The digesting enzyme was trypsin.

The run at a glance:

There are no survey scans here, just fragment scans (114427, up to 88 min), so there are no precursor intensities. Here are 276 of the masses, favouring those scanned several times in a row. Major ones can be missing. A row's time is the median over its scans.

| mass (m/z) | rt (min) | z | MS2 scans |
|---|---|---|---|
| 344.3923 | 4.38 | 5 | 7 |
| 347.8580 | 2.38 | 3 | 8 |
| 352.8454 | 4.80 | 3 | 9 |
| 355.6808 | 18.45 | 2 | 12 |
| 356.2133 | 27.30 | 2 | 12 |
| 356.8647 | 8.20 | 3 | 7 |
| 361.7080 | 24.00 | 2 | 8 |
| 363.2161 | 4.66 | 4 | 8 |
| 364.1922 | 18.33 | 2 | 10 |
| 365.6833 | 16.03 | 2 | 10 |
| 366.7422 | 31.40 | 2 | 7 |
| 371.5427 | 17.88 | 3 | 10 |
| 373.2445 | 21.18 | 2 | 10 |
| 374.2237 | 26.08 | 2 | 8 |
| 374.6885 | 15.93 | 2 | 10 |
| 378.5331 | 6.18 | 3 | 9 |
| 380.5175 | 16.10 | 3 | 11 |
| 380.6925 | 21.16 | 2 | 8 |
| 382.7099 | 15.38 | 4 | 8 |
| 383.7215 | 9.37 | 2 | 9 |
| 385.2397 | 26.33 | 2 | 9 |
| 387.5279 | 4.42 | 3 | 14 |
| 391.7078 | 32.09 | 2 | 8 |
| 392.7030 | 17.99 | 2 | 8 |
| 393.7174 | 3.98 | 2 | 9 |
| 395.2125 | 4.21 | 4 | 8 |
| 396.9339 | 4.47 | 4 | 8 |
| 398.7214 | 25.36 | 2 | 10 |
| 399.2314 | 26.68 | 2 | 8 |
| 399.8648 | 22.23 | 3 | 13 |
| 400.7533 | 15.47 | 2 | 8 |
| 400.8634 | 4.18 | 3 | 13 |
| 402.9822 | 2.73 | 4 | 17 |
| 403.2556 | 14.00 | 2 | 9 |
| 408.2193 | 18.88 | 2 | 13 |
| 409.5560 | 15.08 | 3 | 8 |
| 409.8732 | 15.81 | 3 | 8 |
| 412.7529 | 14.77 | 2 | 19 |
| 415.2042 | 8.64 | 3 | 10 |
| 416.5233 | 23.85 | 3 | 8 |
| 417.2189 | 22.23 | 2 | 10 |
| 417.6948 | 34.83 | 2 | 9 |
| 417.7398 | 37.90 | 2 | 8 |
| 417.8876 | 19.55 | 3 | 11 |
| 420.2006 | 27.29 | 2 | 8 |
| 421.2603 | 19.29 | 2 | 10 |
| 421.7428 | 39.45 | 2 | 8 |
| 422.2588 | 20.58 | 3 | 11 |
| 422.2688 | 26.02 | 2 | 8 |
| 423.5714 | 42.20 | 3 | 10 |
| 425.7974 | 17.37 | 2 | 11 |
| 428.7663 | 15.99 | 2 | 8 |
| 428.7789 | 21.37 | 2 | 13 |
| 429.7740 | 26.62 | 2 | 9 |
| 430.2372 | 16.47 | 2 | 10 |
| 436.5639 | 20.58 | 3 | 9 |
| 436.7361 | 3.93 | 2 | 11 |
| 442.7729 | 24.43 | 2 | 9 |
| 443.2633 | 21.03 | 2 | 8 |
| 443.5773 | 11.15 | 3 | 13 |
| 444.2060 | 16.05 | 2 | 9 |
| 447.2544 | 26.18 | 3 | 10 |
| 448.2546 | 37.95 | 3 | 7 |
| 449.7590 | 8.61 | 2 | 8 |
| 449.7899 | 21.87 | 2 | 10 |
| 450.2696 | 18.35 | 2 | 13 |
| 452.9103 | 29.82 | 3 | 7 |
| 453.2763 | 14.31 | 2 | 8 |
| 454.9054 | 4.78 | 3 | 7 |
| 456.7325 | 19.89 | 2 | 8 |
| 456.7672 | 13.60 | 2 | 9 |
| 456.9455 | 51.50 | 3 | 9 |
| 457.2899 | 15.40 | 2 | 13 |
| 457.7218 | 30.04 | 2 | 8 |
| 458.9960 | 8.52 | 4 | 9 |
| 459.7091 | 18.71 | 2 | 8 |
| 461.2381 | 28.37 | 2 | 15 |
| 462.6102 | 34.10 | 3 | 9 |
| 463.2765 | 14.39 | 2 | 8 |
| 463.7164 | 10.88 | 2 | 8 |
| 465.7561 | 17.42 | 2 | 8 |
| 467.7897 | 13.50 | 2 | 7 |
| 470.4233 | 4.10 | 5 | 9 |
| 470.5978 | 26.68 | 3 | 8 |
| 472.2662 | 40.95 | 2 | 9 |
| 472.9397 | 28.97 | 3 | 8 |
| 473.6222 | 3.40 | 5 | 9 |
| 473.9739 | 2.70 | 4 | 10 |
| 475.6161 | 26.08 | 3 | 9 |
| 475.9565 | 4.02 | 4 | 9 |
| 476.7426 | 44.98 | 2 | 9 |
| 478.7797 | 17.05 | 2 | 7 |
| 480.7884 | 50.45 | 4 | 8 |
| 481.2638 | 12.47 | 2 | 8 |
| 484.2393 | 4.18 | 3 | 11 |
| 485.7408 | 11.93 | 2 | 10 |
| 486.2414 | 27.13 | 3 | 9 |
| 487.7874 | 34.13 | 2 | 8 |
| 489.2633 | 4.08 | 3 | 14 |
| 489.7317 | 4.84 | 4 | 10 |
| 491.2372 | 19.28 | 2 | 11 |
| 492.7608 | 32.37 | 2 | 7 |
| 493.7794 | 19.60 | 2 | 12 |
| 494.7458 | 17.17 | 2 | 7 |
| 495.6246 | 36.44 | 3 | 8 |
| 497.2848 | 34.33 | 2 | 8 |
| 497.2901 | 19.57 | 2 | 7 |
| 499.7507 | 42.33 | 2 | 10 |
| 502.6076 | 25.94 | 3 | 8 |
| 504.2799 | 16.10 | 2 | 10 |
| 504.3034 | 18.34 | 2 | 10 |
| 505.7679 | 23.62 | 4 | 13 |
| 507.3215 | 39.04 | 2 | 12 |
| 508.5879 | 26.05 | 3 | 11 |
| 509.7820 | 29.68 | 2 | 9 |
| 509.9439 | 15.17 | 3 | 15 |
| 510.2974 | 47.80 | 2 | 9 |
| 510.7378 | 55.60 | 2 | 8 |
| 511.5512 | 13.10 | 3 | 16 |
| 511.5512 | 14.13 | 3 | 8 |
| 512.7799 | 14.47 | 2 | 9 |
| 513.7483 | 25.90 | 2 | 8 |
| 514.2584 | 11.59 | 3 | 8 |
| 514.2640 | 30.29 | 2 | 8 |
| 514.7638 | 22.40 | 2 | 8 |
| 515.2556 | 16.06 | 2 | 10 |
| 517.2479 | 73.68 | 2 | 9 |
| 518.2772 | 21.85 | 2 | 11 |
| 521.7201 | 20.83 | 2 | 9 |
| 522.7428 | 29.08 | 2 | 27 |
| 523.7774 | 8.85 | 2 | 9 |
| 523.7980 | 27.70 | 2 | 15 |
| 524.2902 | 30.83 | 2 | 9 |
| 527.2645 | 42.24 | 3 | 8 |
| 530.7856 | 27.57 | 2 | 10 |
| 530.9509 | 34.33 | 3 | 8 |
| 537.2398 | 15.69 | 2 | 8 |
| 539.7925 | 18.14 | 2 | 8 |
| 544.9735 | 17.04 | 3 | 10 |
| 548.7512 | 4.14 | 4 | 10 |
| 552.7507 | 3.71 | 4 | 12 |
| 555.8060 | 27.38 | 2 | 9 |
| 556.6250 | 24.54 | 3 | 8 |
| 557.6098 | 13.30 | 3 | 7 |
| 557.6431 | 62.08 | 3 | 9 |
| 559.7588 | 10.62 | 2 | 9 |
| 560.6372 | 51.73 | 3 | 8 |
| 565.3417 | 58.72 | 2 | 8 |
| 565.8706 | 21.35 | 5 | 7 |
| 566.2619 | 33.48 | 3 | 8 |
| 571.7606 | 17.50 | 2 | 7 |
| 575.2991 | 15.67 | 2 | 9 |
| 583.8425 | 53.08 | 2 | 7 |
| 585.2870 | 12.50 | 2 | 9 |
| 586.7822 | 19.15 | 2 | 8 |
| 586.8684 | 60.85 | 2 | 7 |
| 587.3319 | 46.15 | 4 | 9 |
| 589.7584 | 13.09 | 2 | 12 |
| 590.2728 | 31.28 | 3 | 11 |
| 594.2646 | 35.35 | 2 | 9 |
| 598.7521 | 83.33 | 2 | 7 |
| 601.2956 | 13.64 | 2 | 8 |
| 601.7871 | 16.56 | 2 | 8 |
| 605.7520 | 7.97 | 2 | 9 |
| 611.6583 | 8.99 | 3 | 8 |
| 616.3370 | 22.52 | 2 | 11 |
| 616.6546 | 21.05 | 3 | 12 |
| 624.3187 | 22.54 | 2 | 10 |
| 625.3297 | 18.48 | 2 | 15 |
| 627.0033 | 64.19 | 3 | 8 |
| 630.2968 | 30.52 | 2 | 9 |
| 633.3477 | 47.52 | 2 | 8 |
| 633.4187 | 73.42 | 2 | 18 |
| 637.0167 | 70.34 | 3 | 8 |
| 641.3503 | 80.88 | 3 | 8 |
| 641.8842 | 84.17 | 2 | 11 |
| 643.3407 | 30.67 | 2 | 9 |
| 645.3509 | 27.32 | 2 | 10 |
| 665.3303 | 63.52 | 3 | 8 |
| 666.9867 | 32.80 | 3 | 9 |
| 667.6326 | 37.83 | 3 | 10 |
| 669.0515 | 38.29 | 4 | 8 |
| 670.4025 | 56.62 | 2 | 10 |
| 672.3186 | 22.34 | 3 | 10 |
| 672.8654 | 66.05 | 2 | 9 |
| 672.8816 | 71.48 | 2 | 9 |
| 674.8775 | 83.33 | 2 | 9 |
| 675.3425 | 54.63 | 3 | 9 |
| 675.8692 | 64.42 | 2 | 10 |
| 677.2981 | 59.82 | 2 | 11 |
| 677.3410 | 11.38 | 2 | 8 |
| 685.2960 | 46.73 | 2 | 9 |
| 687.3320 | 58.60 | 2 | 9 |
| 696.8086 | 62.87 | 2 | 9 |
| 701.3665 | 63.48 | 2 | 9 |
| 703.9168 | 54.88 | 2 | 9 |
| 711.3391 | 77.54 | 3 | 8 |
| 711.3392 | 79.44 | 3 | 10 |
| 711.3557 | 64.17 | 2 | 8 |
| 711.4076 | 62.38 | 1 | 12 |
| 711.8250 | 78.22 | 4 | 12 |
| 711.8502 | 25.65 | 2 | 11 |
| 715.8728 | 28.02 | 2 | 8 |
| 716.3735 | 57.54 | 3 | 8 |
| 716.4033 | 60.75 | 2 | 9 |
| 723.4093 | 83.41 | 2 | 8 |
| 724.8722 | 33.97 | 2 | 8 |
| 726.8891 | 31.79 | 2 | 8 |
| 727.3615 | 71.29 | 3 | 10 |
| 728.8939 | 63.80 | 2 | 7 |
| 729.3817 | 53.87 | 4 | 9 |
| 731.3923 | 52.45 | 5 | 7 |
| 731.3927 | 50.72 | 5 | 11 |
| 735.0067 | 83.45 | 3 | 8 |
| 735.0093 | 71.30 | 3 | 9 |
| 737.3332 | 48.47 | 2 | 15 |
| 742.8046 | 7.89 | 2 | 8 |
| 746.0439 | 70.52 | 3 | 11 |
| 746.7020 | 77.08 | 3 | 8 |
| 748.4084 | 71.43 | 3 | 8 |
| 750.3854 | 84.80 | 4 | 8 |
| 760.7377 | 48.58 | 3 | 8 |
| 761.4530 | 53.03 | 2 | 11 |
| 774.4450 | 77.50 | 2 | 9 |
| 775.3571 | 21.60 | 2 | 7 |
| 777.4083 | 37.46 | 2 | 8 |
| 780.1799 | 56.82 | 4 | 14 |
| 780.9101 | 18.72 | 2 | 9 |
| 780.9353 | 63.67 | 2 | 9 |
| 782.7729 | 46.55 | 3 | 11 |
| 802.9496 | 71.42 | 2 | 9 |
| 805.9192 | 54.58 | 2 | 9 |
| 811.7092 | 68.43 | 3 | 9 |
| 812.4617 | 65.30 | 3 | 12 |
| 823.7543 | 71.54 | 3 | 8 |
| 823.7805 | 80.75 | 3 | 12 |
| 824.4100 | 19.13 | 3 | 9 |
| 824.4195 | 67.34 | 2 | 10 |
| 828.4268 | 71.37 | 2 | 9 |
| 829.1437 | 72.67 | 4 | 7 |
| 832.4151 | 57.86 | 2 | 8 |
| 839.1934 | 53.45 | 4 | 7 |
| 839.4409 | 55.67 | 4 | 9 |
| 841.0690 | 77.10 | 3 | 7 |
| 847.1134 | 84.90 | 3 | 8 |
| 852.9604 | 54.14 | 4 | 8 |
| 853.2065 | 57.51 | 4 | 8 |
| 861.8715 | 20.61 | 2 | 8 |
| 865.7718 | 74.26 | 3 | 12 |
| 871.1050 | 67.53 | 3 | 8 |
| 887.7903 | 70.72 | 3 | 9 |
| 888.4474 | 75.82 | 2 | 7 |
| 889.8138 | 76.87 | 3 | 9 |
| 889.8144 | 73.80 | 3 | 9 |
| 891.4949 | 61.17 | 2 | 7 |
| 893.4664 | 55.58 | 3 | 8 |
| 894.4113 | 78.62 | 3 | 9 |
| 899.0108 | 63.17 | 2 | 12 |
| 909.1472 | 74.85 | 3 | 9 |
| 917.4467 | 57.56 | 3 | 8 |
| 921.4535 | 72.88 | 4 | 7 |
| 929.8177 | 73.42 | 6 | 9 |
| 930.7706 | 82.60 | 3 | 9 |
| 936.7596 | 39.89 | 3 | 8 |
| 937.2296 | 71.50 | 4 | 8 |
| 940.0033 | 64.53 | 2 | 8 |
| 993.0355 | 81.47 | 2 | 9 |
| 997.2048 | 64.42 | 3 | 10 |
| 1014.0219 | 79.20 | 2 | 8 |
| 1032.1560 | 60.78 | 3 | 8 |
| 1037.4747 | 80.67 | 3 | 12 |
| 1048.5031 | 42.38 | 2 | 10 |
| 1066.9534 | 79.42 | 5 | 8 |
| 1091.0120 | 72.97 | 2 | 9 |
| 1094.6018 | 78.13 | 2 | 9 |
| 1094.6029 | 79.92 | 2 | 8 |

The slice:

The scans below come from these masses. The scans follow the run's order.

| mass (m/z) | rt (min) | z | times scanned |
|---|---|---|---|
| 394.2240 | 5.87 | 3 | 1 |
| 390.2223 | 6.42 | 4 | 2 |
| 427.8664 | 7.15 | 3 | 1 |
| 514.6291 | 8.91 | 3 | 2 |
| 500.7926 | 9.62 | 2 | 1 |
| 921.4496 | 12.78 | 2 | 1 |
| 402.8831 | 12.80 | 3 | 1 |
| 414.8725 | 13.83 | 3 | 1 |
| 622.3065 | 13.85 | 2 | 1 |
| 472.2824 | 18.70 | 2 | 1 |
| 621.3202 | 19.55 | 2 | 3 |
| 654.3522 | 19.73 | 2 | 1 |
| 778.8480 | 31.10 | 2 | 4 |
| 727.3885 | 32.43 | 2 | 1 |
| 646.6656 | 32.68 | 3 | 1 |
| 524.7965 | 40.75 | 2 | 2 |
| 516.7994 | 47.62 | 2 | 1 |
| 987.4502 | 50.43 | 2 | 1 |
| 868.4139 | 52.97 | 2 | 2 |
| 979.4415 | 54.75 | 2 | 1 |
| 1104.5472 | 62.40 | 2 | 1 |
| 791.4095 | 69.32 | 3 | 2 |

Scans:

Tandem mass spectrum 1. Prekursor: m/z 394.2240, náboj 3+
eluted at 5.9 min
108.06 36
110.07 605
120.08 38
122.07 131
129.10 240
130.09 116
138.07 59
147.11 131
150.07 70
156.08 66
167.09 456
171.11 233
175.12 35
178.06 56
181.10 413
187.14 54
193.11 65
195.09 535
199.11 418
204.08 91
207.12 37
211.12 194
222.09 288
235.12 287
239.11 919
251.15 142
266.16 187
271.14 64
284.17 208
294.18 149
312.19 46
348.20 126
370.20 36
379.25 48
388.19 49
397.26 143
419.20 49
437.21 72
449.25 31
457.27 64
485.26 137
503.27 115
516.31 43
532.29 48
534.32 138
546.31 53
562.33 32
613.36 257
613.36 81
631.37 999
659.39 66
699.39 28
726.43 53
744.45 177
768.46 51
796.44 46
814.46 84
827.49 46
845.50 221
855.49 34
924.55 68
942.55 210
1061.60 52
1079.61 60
What each peak is: 110.07 -> imm. H, 130.09 -> y1-NH3, 147.11 -> y1, 171.11 -> internal PT-CO, 181.10 -> internal PT-H2O, 199.11 -> internal PT, 207.12 -> internal HP-CO, 211.12 -> a2, 235.12 -> internal HP, 239.11 -> b2, 251.15 -> internal HL, 266.16 -> y2-H2O, 284.17 -> y2, 294.18 -> internal PTI-H2O, 312.19 -> internal PTI, 348.20 -> internal IPH, 379.25 -> y3-H2O, 397.26 -> y3, 419.20 -> b4-H2O, 437.21 -> b4, 449.25 -> b8 2+, 485.26 -> internal PHLH, 516.31 -> y4-H2O, 532.29 -> b5-H2O, 534.32 -> y4, 546.31 -> internal PTIPH, 631.37 -> y5, 659.39 -> internal PTIPHL, 744.45 -> y6, 827.49 -> y7-H2O, 845.50 -> y7, 924.55 -> y8-H2O, 942.55 -> y8, 1061.60 -> y9-H2O, 1079.61 -> y9
Best candidate: THPTIPHLHK (confident, 99%)

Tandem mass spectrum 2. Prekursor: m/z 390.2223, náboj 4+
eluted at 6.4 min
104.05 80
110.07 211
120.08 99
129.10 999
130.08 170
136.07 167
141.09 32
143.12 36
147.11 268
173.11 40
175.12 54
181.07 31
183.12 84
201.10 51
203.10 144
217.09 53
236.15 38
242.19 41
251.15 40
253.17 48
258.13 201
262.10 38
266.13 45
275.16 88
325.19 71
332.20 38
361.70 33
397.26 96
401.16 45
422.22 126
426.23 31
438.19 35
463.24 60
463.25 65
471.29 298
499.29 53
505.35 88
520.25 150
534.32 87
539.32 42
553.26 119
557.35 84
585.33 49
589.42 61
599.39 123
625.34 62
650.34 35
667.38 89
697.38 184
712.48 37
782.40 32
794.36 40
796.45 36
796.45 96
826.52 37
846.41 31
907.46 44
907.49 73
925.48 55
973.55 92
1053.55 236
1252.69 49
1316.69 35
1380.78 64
What each peak is: 104.05 -> imm. M, 236.15 -> y4 2+, 242.19 -> b2, 325.19 -> y8 3+, 471.29 -> y4, 585.33 -> b5, 599.39 -> y5, 650.34 -> y11-NH3 2+, 697.38 -> b12-H2O 2+, 712.48 -> y6, 826.52 -> y7, 846.41 -> b7, 973.55 -> y8, 1252.69 -> y11-CH4SO, 1316.69 -> y11, 1380.78 -> y12-CH4SO
Best candidate: LKDEVM[+15.9949]NIKPVQK (confident, 99%)

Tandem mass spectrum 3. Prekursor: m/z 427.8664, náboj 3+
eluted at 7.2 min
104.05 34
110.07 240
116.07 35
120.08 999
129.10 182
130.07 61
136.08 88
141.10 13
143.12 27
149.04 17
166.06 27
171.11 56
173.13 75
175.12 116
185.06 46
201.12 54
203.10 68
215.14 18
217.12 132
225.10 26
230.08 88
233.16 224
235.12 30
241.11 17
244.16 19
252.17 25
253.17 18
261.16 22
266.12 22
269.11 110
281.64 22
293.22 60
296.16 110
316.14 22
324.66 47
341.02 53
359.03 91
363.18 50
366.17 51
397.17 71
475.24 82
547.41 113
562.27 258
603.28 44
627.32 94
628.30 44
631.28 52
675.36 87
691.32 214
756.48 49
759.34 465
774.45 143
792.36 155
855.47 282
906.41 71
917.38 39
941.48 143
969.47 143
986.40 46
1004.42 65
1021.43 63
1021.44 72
What each peak is: 110.07 -> imm. H, 120.08 -> imm. F, 136.08 -> imm. Y, 175.12 -> y1, 225.10 -> internal SH, 230.08 -> internal DN, 233.16 -> a2, 261.16 -> b2, 281.64 -> y4 2+, 475.24 -> y3, 562.27 -> y4, 691.32 -> y5, 792.36 -> y6, 906.41 -> y7, 1004.42 -> y8-NH3, 1021.43 -> y8
Best candidate: FLDNTESHYR (confident, 99%)

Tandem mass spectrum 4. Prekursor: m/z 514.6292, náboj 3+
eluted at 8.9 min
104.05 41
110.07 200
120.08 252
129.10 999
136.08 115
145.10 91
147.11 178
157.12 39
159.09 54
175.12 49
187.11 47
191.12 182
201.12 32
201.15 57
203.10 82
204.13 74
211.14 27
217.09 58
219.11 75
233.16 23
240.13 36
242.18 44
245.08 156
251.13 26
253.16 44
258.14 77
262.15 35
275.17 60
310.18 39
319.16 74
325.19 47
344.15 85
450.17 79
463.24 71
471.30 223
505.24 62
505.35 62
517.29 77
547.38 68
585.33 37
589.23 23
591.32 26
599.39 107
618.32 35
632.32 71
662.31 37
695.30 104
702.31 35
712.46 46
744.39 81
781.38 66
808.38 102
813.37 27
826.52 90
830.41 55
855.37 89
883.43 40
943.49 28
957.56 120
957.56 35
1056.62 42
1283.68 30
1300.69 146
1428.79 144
Compared with scan 2, this peptide measures about 15.99 Da lighter. The peaks in common include scan 2's b5, y4, y5, y6 and y7. Moved by the same mass: scan 2's b7 to 830.41, y8 to 957.56, y11 to 1300.69.
What each peak is: 104.05 -> imm. M, 129.10 -> y1-H2O, 147.11 -> y1, 258.14 -> y2-NH3, 275.17 -> y2, 463.24 -> b8-H2O 2+, 471.30 -> y4, 585.33 -> b5, 599.39 -> y5, 712.46 -> y6, 813.37 -> b7-NH3, 826.52 -> y7, 830.41 -> b7, 943.49 -> b8, 957.56 -> y8, 1056.62 -> y9, 1283.68 -> y11-NH3, 1300.69 -> y11, 1428.79 -> y12
Best candidate: LKDEVMNIKPVQK (confident, 99%)

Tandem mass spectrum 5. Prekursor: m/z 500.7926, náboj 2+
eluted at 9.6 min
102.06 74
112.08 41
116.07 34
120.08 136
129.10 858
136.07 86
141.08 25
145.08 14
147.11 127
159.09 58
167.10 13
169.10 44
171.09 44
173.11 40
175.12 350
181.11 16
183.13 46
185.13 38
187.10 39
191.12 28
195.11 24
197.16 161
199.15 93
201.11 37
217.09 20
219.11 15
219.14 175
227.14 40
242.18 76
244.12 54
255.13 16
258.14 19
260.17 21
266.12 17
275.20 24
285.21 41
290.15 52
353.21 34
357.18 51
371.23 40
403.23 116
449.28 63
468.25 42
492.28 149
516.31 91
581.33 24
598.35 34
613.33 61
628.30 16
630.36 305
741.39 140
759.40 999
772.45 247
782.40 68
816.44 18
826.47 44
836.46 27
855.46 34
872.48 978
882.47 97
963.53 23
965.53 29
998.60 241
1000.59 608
What each peak is: 175.12 -> y1, 290.15 -> y2, 357.18 -> internal LEN, 371.23 -> b3, 403.23 -> y3, 468.25 -> b4-NH3, 492.28 -> precursor-NH3 2+, 516.31 -> y4, 581.33 -> b5-NH3, 598.35 -> b5, 613.33 -> y5-NH3, 630.36 -> y5, 741.39 -> y6-H2O, 759.40 -> y6, 826.47 -> b7, 855.46 -> y7-NH3, 872.48 -> y7
Best candidate: KLENIIDR (confident, 99%)

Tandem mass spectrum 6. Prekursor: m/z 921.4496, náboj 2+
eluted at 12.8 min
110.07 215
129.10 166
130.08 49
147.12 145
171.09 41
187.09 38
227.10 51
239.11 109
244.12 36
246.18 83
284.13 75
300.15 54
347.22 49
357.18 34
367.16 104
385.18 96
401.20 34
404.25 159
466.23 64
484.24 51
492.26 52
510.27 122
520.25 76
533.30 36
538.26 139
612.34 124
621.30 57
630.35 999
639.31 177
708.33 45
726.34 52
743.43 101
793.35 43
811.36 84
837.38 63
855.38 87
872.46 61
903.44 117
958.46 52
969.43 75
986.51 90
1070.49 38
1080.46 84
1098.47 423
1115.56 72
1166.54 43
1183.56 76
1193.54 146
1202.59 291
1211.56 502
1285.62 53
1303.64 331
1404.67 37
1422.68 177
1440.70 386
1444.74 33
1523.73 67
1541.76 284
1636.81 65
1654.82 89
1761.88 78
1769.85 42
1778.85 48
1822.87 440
What each peak is: 110.07 -> imm. H, 129.10 -> y1-H2O, 227.10 -> internal PE, 239.11 -> internal TH, 246.18 -> y2, 357.18 -> internal NEI, 401.20 -> b4, 404.25 -> y4, 484.24 -> internal PEGTV, 510.27 -> a5, 520.25 -> b5-H2O, 533.30 -> y5, 538.26 -> b5, 612.34 -> y6-H2O, 621.30 -> b6-H2O, 630.35 -> y6, 639.31 -> b6, 708.33 -> b7-H2O, 726.34 -> b7, 743.43 -> y7, 837.38 -> b8-H2O, 855.38 -> b8, 872.46 -> y8, 969.43 -> b9, 986.51 -> y9, 1080.46 -> b10-H2O, 1098.47 -> b10, 1115.56 -> y10, 1183.56 -> a11, 1193.54 -> b11-H2O, 1202.59 -> y11, 1211.56 -> b11, 1285.62 -> y12-H2O, 1303.64 -> y12, 1422.68 -> y13-H2O, 1440.70 -> y13, 1523.73 -> y14-H2O, 1541.76 -> y14, 1636.81 -> y15-H2O, 1654.82 -> y15, 1769.85 -> y16
Best candidate: ADLTHTSENEIPEGTVK picked at isotope +1 (confident, 99%)

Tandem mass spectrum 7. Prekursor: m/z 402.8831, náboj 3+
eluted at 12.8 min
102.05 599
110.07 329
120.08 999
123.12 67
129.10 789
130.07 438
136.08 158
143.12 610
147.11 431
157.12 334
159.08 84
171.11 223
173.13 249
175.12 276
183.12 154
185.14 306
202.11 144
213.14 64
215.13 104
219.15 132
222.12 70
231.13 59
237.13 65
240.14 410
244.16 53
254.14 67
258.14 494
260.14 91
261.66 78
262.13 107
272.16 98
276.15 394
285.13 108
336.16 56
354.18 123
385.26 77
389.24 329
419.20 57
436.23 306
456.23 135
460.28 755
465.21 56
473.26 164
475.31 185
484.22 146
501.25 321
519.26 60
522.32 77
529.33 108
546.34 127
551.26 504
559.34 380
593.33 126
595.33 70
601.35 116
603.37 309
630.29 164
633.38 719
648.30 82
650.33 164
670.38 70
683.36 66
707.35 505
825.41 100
What each peak is: 102.05 -> a1, 120.08 -> imm. F, 130.07 -> y2-NH3 2+, 147.11 -> y1, 240.14 -> b2-H2O, 258.14 -> b2, 260.14 -> b4 2+, 276.15 -> y2, 354.18 -> b3-H2O, 389.24 -> y3, 460.28 -> y4, 501.25 -> b4-H2O, 519.26 -> b4, 559.34 -> y5, 630.29 -> b5-H2O, 648.30 -> b5, 670.38 -> y6-H2O
Best candidate: EKNFEVALEK (confident, 99%)

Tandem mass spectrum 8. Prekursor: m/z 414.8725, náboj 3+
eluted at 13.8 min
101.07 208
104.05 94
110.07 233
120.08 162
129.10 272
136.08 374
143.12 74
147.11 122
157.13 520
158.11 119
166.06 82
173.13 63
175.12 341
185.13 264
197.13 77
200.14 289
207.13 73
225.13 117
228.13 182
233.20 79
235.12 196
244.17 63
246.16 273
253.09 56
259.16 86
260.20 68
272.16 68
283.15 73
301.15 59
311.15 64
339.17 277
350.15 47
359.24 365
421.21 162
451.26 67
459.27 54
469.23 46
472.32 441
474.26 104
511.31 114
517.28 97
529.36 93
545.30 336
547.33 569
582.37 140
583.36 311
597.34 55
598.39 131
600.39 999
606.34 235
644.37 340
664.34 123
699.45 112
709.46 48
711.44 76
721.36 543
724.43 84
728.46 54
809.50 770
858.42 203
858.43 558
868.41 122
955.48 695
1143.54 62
What each peak is: 104.05 -> imm. M, 110.07 -> imm. H, 120.08 -> imm. F, 175.12 -> y1, 350.15 -> internal PHD, 459.27 -> y4, 469.23 -> y8-H2O 2+, 606.34 -> y5, 721.36 -> y6, 858.42 -> y7, 955.48 -> y8, 1143.54 -> y10
Best candidate: VGMPHDFVANR (confident, 99%)

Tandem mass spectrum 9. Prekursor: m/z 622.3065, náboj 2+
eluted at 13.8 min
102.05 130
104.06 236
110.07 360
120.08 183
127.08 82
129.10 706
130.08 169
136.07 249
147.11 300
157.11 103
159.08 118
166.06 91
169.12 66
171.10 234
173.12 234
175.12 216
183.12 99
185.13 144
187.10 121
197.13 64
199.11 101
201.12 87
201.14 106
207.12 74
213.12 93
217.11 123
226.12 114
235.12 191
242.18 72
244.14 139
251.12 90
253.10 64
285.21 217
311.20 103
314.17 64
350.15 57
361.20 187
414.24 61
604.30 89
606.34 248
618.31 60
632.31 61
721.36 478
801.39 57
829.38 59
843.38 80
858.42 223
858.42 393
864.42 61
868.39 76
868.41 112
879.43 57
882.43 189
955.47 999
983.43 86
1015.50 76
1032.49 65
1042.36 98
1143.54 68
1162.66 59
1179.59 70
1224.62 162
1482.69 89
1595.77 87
What each peak is: 110.07 -> imm. H, 120.08 -> imm. F, 157.11 -> y1-H2O, 175.12 -> y1, 350.15 -> internal PHD, 606.34 -> y5, 721.36 -> y6, 858.42 -> y7, 955.47 -> y8, 1143.54 -> y10
Best candidate: VGMPHDFVANR picked at isotope +1 (confident, 99%)

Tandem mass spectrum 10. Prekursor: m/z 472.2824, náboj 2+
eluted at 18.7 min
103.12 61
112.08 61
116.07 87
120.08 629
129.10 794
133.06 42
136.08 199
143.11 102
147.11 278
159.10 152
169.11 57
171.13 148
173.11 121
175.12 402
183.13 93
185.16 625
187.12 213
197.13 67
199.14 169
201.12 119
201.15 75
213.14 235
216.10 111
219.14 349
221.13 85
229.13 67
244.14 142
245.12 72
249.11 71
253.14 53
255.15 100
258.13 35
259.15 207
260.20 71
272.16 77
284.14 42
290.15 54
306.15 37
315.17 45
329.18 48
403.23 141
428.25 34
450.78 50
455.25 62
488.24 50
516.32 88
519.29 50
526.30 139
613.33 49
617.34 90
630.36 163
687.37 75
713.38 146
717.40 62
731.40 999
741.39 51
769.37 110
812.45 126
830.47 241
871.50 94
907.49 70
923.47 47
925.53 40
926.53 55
What each peak is: 175.12 -> y1, 290.15 -> y2, 315.17 -> internal VTN, 329.18 -> internal TNI, 403.23 -> y3, 428.25 -> b4, 516.32 -> y4, 613.33 -> y5-NH3, 630.36 -> y5, 731.40 -> y6, 812.45 -> y7-H2O, 830.47 -> y7
Best candidate: IVTNIIDR (confident, 99%)

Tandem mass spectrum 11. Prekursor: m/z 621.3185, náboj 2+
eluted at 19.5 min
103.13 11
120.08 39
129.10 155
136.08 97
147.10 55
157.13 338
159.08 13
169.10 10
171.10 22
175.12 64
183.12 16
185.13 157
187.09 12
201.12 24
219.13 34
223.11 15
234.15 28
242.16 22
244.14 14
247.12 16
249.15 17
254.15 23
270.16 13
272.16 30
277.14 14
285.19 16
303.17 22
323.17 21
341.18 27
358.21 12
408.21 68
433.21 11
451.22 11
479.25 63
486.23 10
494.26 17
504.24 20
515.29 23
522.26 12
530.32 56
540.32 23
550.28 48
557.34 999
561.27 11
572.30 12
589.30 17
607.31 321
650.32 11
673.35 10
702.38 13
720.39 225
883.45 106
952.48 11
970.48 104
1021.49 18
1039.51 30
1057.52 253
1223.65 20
What each peak is: 136.08 -> imm. Y, 157.13 -> a2, 185.13 -> b2, 234.15 -> y2, 254.15 -> b3-H2O, 272.16 -> b3, 303.17 -> y3-H2O, 341.18 -> b4-H2O, 408.21 -> y4, 451.22 -> internal LSSY, 479.25 -> y5, 494.26 -> a5, 504.24 -> b5-H2O, 522.26 -> b5, 550.28 -> y6, 607.31 -> y7, 702.38 -> y8-H2O, 720.39 -> y8, 883.45 -> y9, 952.48 -> y10-H2O, 970.48 -> y10, 1039.51 -> y11-H2O, 1057.52 -> y11
Best candidate: ALSSYLGAASSSK (probable, 90%)

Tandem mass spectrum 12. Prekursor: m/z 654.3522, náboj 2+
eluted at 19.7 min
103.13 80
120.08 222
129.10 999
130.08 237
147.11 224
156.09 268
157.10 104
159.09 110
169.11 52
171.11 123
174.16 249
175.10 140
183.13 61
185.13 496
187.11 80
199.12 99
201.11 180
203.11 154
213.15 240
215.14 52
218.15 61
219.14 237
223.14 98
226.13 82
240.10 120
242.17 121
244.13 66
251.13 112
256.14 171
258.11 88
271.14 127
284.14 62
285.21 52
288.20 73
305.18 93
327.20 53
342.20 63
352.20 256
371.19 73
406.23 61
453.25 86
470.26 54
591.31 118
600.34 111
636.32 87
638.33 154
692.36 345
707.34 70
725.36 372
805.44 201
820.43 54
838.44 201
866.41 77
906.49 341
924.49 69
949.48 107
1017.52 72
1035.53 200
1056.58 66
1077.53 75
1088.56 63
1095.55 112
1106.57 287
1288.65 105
What each peak is: 342.20 -> b3, 352.20 -> y3, 453.25 -> y4, 470.26 -> b4, 638.33 -> y6, 707.34 -> y7-H2O, 725.36 -> y7, 820.43 -> y8-H2O, 838.44 -> y8, 949.48 -> y9-NH3, 1077.53 -> y10-H2O, 1095.55 -> y10
Best candidate: VLEQLSGQTPVH (confident, 99%)

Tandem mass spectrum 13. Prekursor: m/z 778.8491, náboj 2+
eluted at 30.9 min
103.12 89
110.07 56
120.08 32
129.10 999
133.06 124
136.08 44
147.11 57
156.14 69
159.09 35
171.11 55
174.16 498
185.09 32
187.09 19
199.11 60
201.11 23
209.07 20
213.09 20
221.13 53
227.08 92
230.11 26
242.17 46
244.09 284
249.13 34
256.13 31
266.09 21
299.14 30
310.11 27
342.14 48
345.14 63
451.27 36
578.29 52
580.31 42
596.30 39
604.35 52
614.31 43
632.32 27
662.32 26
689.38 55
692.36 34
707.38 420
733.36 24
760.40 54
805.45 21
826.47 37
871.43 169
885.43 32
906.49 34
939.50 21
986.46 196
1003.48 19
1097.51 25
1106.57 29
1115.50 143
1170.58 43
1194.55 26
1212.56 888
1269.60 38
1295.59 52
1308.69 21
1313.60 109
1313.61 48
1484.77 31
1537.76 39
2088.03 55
What each peak is: 136.08 -> imm. Y, 244.09 -> b2, 345.14 -> b3, 451.27 -> y3, 580.31 -> y4, 871.43 -> y6, 986.46 -> y7, 1115.50 -> y8, 1194.55 -> y9-H2O, 1212.56 -> y9, 1295.59 -> y10-H2O, 1313.60 -> y10
Best candidate: DQTPEDYQEYLR (confident, 99%)

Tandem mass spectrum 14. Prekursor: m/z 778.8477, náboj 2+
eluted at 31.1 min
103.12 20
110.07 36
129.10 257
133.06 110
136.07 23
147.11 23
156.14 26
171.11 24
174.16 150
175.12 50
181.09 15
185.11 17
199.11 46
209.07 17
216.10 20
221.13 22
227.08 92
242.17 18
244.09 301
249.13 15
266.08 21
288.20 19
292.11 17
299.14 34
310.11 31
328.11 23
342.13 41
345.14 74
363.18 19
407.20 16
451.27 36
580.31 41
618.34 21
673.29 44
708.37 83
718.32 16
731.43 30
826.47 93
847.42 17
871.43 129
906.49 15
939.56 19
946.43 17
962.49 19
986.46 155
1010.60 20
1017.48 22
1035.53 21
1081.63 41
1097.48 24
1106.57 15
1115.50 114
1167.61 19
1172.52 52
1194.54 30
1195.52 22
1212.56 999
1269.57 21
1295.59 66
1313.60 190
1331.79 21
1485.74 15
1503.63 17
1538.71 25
Same precursor as scan 13 and at about the same time. Shared peaks include scan 13's b3, y3, y4, y6, y7, y8, y9 and y10.
What each peak is: 136.07 -> imm. Y, 175.12 -> y1, 199.11 -> internal TP, 216.10 -> a2, 244.09 -> b2, 288.20 -> y2, 342.13 -> internal PED, 345.14 -> b3, 451.27 -> y3, 580.31 -> y4, 708.37 -> y5, 871.43 -> y6, 986.46 -> y7, 1097.48 -> y8-H2O, 1115.50 -> y8, 1194.54 -> y9-H2O, 1195.52 -> y9-NH3, 1212.56 -> y9, 1295.59 -> y10-H2O, 1313.60 -> y10
Best candidate: DQTPEDYQEYLR (confident, 99%)

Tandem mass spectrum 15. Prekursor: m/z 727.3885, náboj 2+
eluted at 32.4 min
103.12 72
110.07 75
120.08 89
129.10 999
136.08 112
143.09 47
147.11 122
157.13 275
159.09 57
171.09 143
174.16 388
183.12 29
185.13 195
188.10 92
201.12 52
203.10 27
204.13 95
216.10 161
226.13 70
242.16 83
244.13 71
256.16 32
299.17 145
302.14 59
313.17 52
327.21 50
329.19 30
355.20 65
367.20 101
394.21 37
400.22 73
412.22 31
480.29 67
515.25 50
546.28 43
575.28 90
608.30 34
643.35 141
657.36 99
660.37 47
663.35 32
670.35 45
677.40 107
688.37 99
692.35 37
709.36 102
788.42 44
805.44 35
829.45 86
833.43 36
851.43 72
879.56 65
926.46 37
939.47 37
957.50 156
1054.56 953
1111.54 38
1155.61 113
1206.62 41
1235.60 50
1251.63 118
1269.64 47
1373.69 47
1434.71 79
What each peak is: 129.10 -> y1-H2O, 136.08 -> imm. Y, 157.13 -> a2, 185.13 -> b2, 204.13 -> y2, 216.10 -> internal GAS, 299.17 -> b3, 367.20 -> y3, 400.22 -> b4, 412.22 -> internal PGASV, 480.29 -> y4, 575.28 -> internal PGASVY, 608.30 -> b7-NH3, 643.35 -> y5, 829.45 -> y7, 957.50 -> y9, 1054.56 -> y10, 1155.61 -> y11, 1251.63 -> y12-H2O, 1269.64 -> y12
Best candidate: ALNTPGASVYLYGK (confident, 99%)

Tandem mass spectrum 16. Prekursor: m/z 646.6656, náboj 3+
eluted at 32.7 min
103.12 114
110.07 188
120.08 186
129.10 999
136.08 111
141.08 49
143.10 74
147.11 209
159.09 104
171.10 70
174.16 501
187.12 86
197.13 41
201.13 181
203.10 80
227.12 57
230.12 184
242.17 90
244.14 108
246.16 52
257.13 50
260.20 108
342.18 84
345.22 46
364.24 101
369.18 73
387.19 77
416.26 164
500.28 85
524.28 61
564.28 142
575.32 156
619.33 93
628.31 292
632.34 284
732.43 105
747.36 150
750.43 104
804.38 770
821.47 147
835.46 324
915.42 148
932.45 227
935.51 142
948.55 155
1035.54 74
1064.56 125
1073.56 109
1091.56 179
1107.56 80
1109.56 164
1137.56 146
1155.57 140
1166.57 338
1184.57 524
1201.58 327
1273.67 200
What each peak is: 110.07 -> imm. H, 246.16 -> y2, 257.13 -> internal ANA, 345.22 -> y3, 364.24 -> b3, 387.19 -> internal SEAV, 416.26 -> y4, 619.33 -> b5-H2O, 632.34 -> y6, 732.43 -> b6-H2O, 747.36 -> y7, 750.43 -> b6, 804.38 -> y8, 821.47 -> b7, 915.42 -> y9-NH3, 932.45 -> y9, 935.51 -> b8
Best candidate: LLHWSIANAQGDSEAVAR (confident, 99%)

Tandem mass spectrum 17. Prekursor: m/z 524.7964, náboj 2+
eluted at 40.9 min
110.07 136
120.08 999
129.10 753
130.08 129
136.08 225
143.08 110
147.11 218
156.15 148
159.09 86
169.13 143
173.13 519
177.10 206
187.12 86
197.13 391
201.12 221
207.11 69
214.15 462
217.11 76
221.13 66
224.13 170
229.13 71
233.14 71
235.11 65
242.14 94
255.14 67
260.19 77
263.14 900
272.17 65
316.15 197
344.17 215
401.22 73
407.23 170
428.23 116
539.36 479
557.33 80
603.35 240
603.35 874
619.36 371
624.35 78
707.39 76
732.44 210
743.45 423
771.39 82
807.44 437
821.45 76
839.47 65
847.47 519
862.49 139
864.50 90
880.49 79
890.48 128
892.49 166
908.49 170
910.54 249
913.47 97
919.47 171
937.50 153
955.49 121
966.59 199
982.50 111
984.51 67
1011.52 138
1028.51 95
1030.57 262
What each peak is: 120.08 -> imm. F, 147.11 -> y1, 214.15 -> a2, 260.19 -> y2, 344.17 -> internal PVM[+15.9949], 407.23 -> y3, 428.23 -> b4-H2O, 539.36 -> y5-CH4SO, 603.35 -> y5, 624.35 -> b6-H2O, 743.45 -> y7-CH4SO, 771.39 -> b7-H2O, 807.44 -> y7
Best candidate: QIGFPVM[+15.9949]IK (confident, 99%)

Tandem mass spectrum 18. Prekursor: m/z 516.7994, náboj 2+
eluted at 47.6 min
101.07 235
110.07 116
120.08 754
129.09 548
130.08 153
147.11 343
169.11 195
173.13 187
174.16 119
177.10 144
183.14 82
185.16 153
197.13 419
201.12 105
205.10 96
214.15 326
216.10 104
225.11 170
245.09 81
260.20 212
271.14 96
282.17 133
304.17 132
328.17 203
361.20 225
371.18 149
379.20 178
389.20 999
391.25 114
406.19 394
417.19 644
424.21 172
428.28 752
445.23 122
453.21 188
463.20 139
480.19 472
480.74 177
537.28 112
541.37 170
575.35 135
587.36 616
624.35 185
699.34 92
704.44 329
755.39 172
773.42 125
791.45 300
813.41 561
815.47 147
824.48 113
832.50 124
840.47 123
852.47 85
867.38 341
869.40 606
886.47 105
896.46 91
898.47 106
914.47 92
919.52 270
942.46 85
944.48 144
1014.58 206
Against scan 17, this peptide measures about 15.99 Da lighter. Shared peaks include scan 17's y1 and y2. Shifted by that mass: that scan's y5 to 587.36, y7 to 791.45.
What each peak is: 101.07 -> a1, 120.08 -> imm. F, 147.11 -> y1, 260.20 -> y2, 587.36 -> y5, 624.35 -> b6-H2O, 755.39 -> b7-H2O, 791.45 -> y7
Best candidate: QIGFPVMIK (probable, 95%)

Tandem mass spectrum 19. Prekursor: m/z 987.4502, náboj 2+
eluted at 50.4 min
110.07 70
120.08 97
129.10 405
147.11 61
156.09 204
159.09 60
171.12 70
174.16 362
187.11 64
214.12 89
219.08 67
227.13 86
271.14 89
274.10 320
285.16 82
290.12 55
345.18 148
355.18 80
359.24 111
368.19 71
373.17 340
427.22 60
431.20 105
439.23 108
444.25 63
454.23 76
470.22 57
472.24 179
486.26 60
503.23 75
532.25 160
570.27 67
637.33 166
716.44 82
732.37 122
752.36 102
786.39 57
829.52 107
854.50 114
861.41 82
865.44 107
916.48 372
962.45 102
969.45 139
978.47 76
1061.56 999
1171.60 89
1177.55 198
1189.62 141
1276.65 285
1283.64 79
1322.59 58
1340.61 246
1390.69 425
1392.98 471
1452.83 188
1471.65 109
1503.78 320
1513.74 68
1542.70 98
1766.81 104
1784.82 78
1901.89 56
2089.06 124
What each peak is: 110.07 -> imm. H, 120.08 -> imm. F, 214.12 -> b3, 285.16 -> b4, 368.19 -> b5-CH4SO, 431.20 -> y4, 503.23 -> b6, 532.25 -> y5, 570.27 -> b7-CH4SO, 732.37 -> y7, 861.41 -> y8, 962.45 -> y9, 1177.55 -> y11, 1322.59 -> y12-H2O, 1340.61 -> y12, 1471.65 -> y13, 1542.70 -> y14
Best candidate: GGVAM[+15.9949]AMYNTTESITGFAH (probable, 90%)

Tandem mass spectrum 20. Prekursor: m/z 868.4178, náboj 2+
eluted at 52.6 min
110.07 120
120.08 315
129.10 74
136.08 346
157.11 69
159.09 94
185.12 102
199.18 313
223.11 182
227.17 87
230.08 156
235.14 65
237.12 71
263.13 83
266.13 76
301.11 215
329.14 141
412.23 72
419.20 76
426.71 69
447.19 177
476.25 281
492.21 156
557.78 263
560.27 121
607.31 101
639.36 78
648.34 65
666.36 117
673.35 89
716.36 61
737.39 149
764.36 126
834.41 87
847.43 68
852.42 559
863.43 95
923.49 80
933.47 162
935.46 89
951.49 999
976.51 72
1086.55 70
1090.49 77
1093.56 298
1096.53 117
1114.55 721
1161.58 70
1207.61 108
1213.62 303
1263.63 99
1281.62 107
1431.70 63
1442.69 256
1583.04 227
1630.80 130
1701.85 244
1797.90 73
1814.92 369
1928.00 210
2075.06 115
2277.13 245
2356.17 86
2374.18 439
What each peak is: 110.07 -> imm. H, 120.08 -> imm. F, 136.08 -> imm. Y, 223.11 -> y2, 266.13 -> b2, 301.11 -> internal NDA, 329.14 -> internal VND, 426.71 -> b8 2+, 476.25 -> b9 2+, 492.21 -> internal YVND, 557.78 -> b10 2+, 607.31 -> b11 2+, 648.34 -> b6-H2O, 666.36 -> b6, 737.39 -> b7, 834.41 -> b8-H2O, 852.42 -> b8, 951.49 -> b9, 1086.55 -> a10, 1114.55 -> b10, 1213.62 -> b11, 1442.69 -> b13
Best candidate: HQLSSLADVYVNDAFG (confident, 99%)

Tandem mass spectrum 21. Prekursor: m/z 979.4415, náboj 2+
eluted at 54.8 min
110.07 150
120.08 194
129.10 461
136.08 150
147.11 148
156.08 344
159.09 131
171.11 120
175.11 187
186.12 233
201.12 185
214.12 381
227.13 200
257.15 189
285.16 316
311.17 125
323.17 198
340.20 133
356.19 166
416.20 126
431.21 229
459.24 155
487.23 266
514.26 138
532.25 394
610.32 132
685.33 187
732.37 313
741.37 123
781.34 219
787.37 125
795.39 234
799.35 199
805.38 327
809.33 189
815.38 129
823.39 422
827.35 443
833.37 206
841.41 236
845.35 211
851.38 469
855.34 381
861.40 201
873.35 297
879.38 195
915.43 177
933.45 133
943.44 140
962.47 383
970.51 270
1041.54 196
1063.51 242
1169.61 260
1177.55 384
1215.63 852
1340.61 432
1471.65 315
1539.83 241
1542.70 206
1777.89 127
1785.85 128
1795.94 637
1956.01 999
Compared with scan 19, this peptide measures about 16.02 Da lighter. The peaks in common include scan 19's y4, y5, y7, y9, y11, y12, y13 and y14.
What each peak is: 110.07 -> imm. H, 120.08 -> imm. F, 136.08 -> imm. Y, 214.12 -> b3, 285.16 -> b4, 416.20 -> b5, 431.21 -> y4, 459.24 -> a6, 487.23 -> b6, 532.25 -> y5, 732.37 -> y7, 781.34 -> b8, 962.47 -> y9, 1063.51 -> y10, 1177.55 -> y11, 1340.61 -> y12, 1471.65 -> y13, 1542.70 -> y14
Best candidate: GGVAMAMYNTTESITGFAH (confident, 99%)

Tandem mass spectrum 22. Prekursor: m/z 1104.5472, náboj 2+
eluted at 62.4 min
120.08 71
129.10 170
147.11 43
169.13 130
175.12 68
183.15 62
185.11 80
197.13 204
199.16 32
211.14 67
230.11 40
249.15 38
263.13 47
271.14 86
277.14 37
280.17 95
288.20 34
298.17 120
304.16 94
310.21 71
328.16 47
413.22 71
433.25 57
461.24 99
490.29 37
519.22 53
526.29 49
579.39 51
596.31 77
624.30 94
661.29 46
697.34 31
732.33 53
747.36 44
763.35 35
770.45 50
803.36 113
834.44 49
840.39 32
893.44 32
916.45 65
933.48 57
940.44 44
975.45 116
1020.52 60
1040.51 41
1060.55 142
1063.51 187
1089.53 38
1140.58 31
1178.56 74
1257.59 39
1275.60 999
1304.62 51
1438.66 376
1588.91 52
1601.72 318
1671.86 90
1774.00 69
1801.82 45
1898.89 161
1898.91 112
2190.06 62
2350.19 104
What each peak is: 120.08 -> imm. F, 175.12 -> y1, 183.15 -> internal PL-CO, 197.13 -> b2, 211.14 -> internal PL, 304.16 -> y2, 310.21 -> b3, 461.24 -> internal PSIY, 624.30 -> internal PSIYY, 661.29 -> y5, 732.33 -> y6, 770.45 -> b7, 803.36 -> y7, 916.45 -> y8, 1063.51 -> y9, 1178.56 -> y10, 1257.59 -> y11-H2O, 1275.60 -> y11, 1438.66 -> y12, 1601.72 -> y13, 1801.82 -> y15, 1898.89 -> y16
Best candidate: VPLPSIYYPDFIAANQDER (confident, 99%)

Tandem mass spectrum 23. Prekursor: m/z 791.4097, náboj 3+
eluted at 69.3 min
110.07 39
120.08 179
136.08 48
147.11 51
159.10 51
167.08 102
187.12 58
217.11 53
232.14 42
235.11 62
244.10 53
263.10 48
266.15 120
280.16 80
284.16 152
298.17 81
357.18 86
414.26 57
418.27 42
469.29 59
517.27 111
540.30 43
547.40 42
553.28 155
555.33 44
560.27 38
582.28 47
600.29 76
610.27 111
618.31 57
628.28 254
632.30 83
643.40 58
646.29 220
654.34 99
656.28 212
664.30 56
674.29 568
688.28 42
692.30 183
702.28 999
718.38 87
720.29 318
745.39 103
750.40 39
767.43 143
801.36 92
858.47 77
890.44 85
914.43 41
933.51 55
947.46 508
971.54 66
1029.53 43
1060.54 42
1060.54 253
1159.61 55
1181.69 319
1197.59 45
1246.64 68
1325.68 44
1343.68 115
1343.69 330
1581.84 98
What each peak is: 110.07 -> imm. H, 120.08 -> imm. F, 136.08 -> imm. Y, 147.11 -> y1, 235.11 -> a2, 263.10 -> b2, 266.15 -> internal PSV-H2O, 284.16 -> internal PSV, 298.17 -> internal PSL, 357.18 -> internal IEN, 418.27 -> y4, 540.30 -> internal PSLIE, 555.33 -> y5, 560.27 -> b5, 654.34 -> internal PSLIEN, 890.44 -> y8, 947.46 -> y9, 1029.53 -> b9, 1060.54 -> y10, 1159.61 -> y11, 1246.64 -> y12, 1325.68 -> y13-H2O, 1343.69 -> y13
Best candidate: FDPSLIENLPSVIGGDYHSALK (confident, 99%)

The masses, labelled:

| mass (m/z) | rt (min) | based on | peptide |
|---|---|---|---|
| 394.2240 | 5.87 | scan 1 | THPTIPHLHK |
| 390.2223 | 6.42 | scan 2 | LKDEVM[+15.9949]NIKPVQK |
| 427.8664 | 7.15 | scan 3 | FLDNTESHYR |
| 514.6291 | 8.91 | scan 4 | LKDEVMNIKPVQK |
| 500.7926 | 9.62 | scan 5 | KLENIIDR |
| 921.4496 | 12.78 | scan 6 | ADLTHTSENEIPEGTVK picked at isotope +1 |
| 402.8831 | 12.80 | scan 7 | EKNFEVALEK |
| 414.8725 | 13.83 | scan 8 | VGMPHDFVANR |
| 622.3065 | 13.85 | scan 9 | VGMPHDFVANR picked at isotope +1 |
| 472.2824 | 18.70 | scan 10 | IVTNIIDR |
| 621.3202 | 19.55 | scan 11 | ALSSYLGAASSSK |
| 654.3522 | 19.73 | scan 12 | VLEQLSGQTPVH |
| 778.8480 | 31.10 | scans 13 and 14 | DQTPEDYQEYLR |
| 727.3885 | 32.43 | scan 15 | ALNTPGASVYLYGK |
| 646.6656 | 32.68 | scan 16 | LLHWSIANAQGDSEAVAR |
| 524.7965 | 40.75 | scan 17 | QIGFPVM[+15.9949]IK |
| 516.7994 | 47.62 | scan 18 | QIGFPVMIK |
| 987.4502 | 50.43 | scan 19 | GGVAM[+15.9949]AMYNTTESITGFAH |
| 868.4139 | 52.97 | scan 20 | HQLSSLADVYVNDAFG |
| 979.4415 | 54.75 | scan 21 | GGVAMAMYNTTESITGFAH |
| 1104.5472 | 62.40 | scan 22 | VPLPSIYYPDFIAANQDER |
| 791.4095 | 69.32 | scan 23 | FDPSLIENLPSVIGGDYHSALK |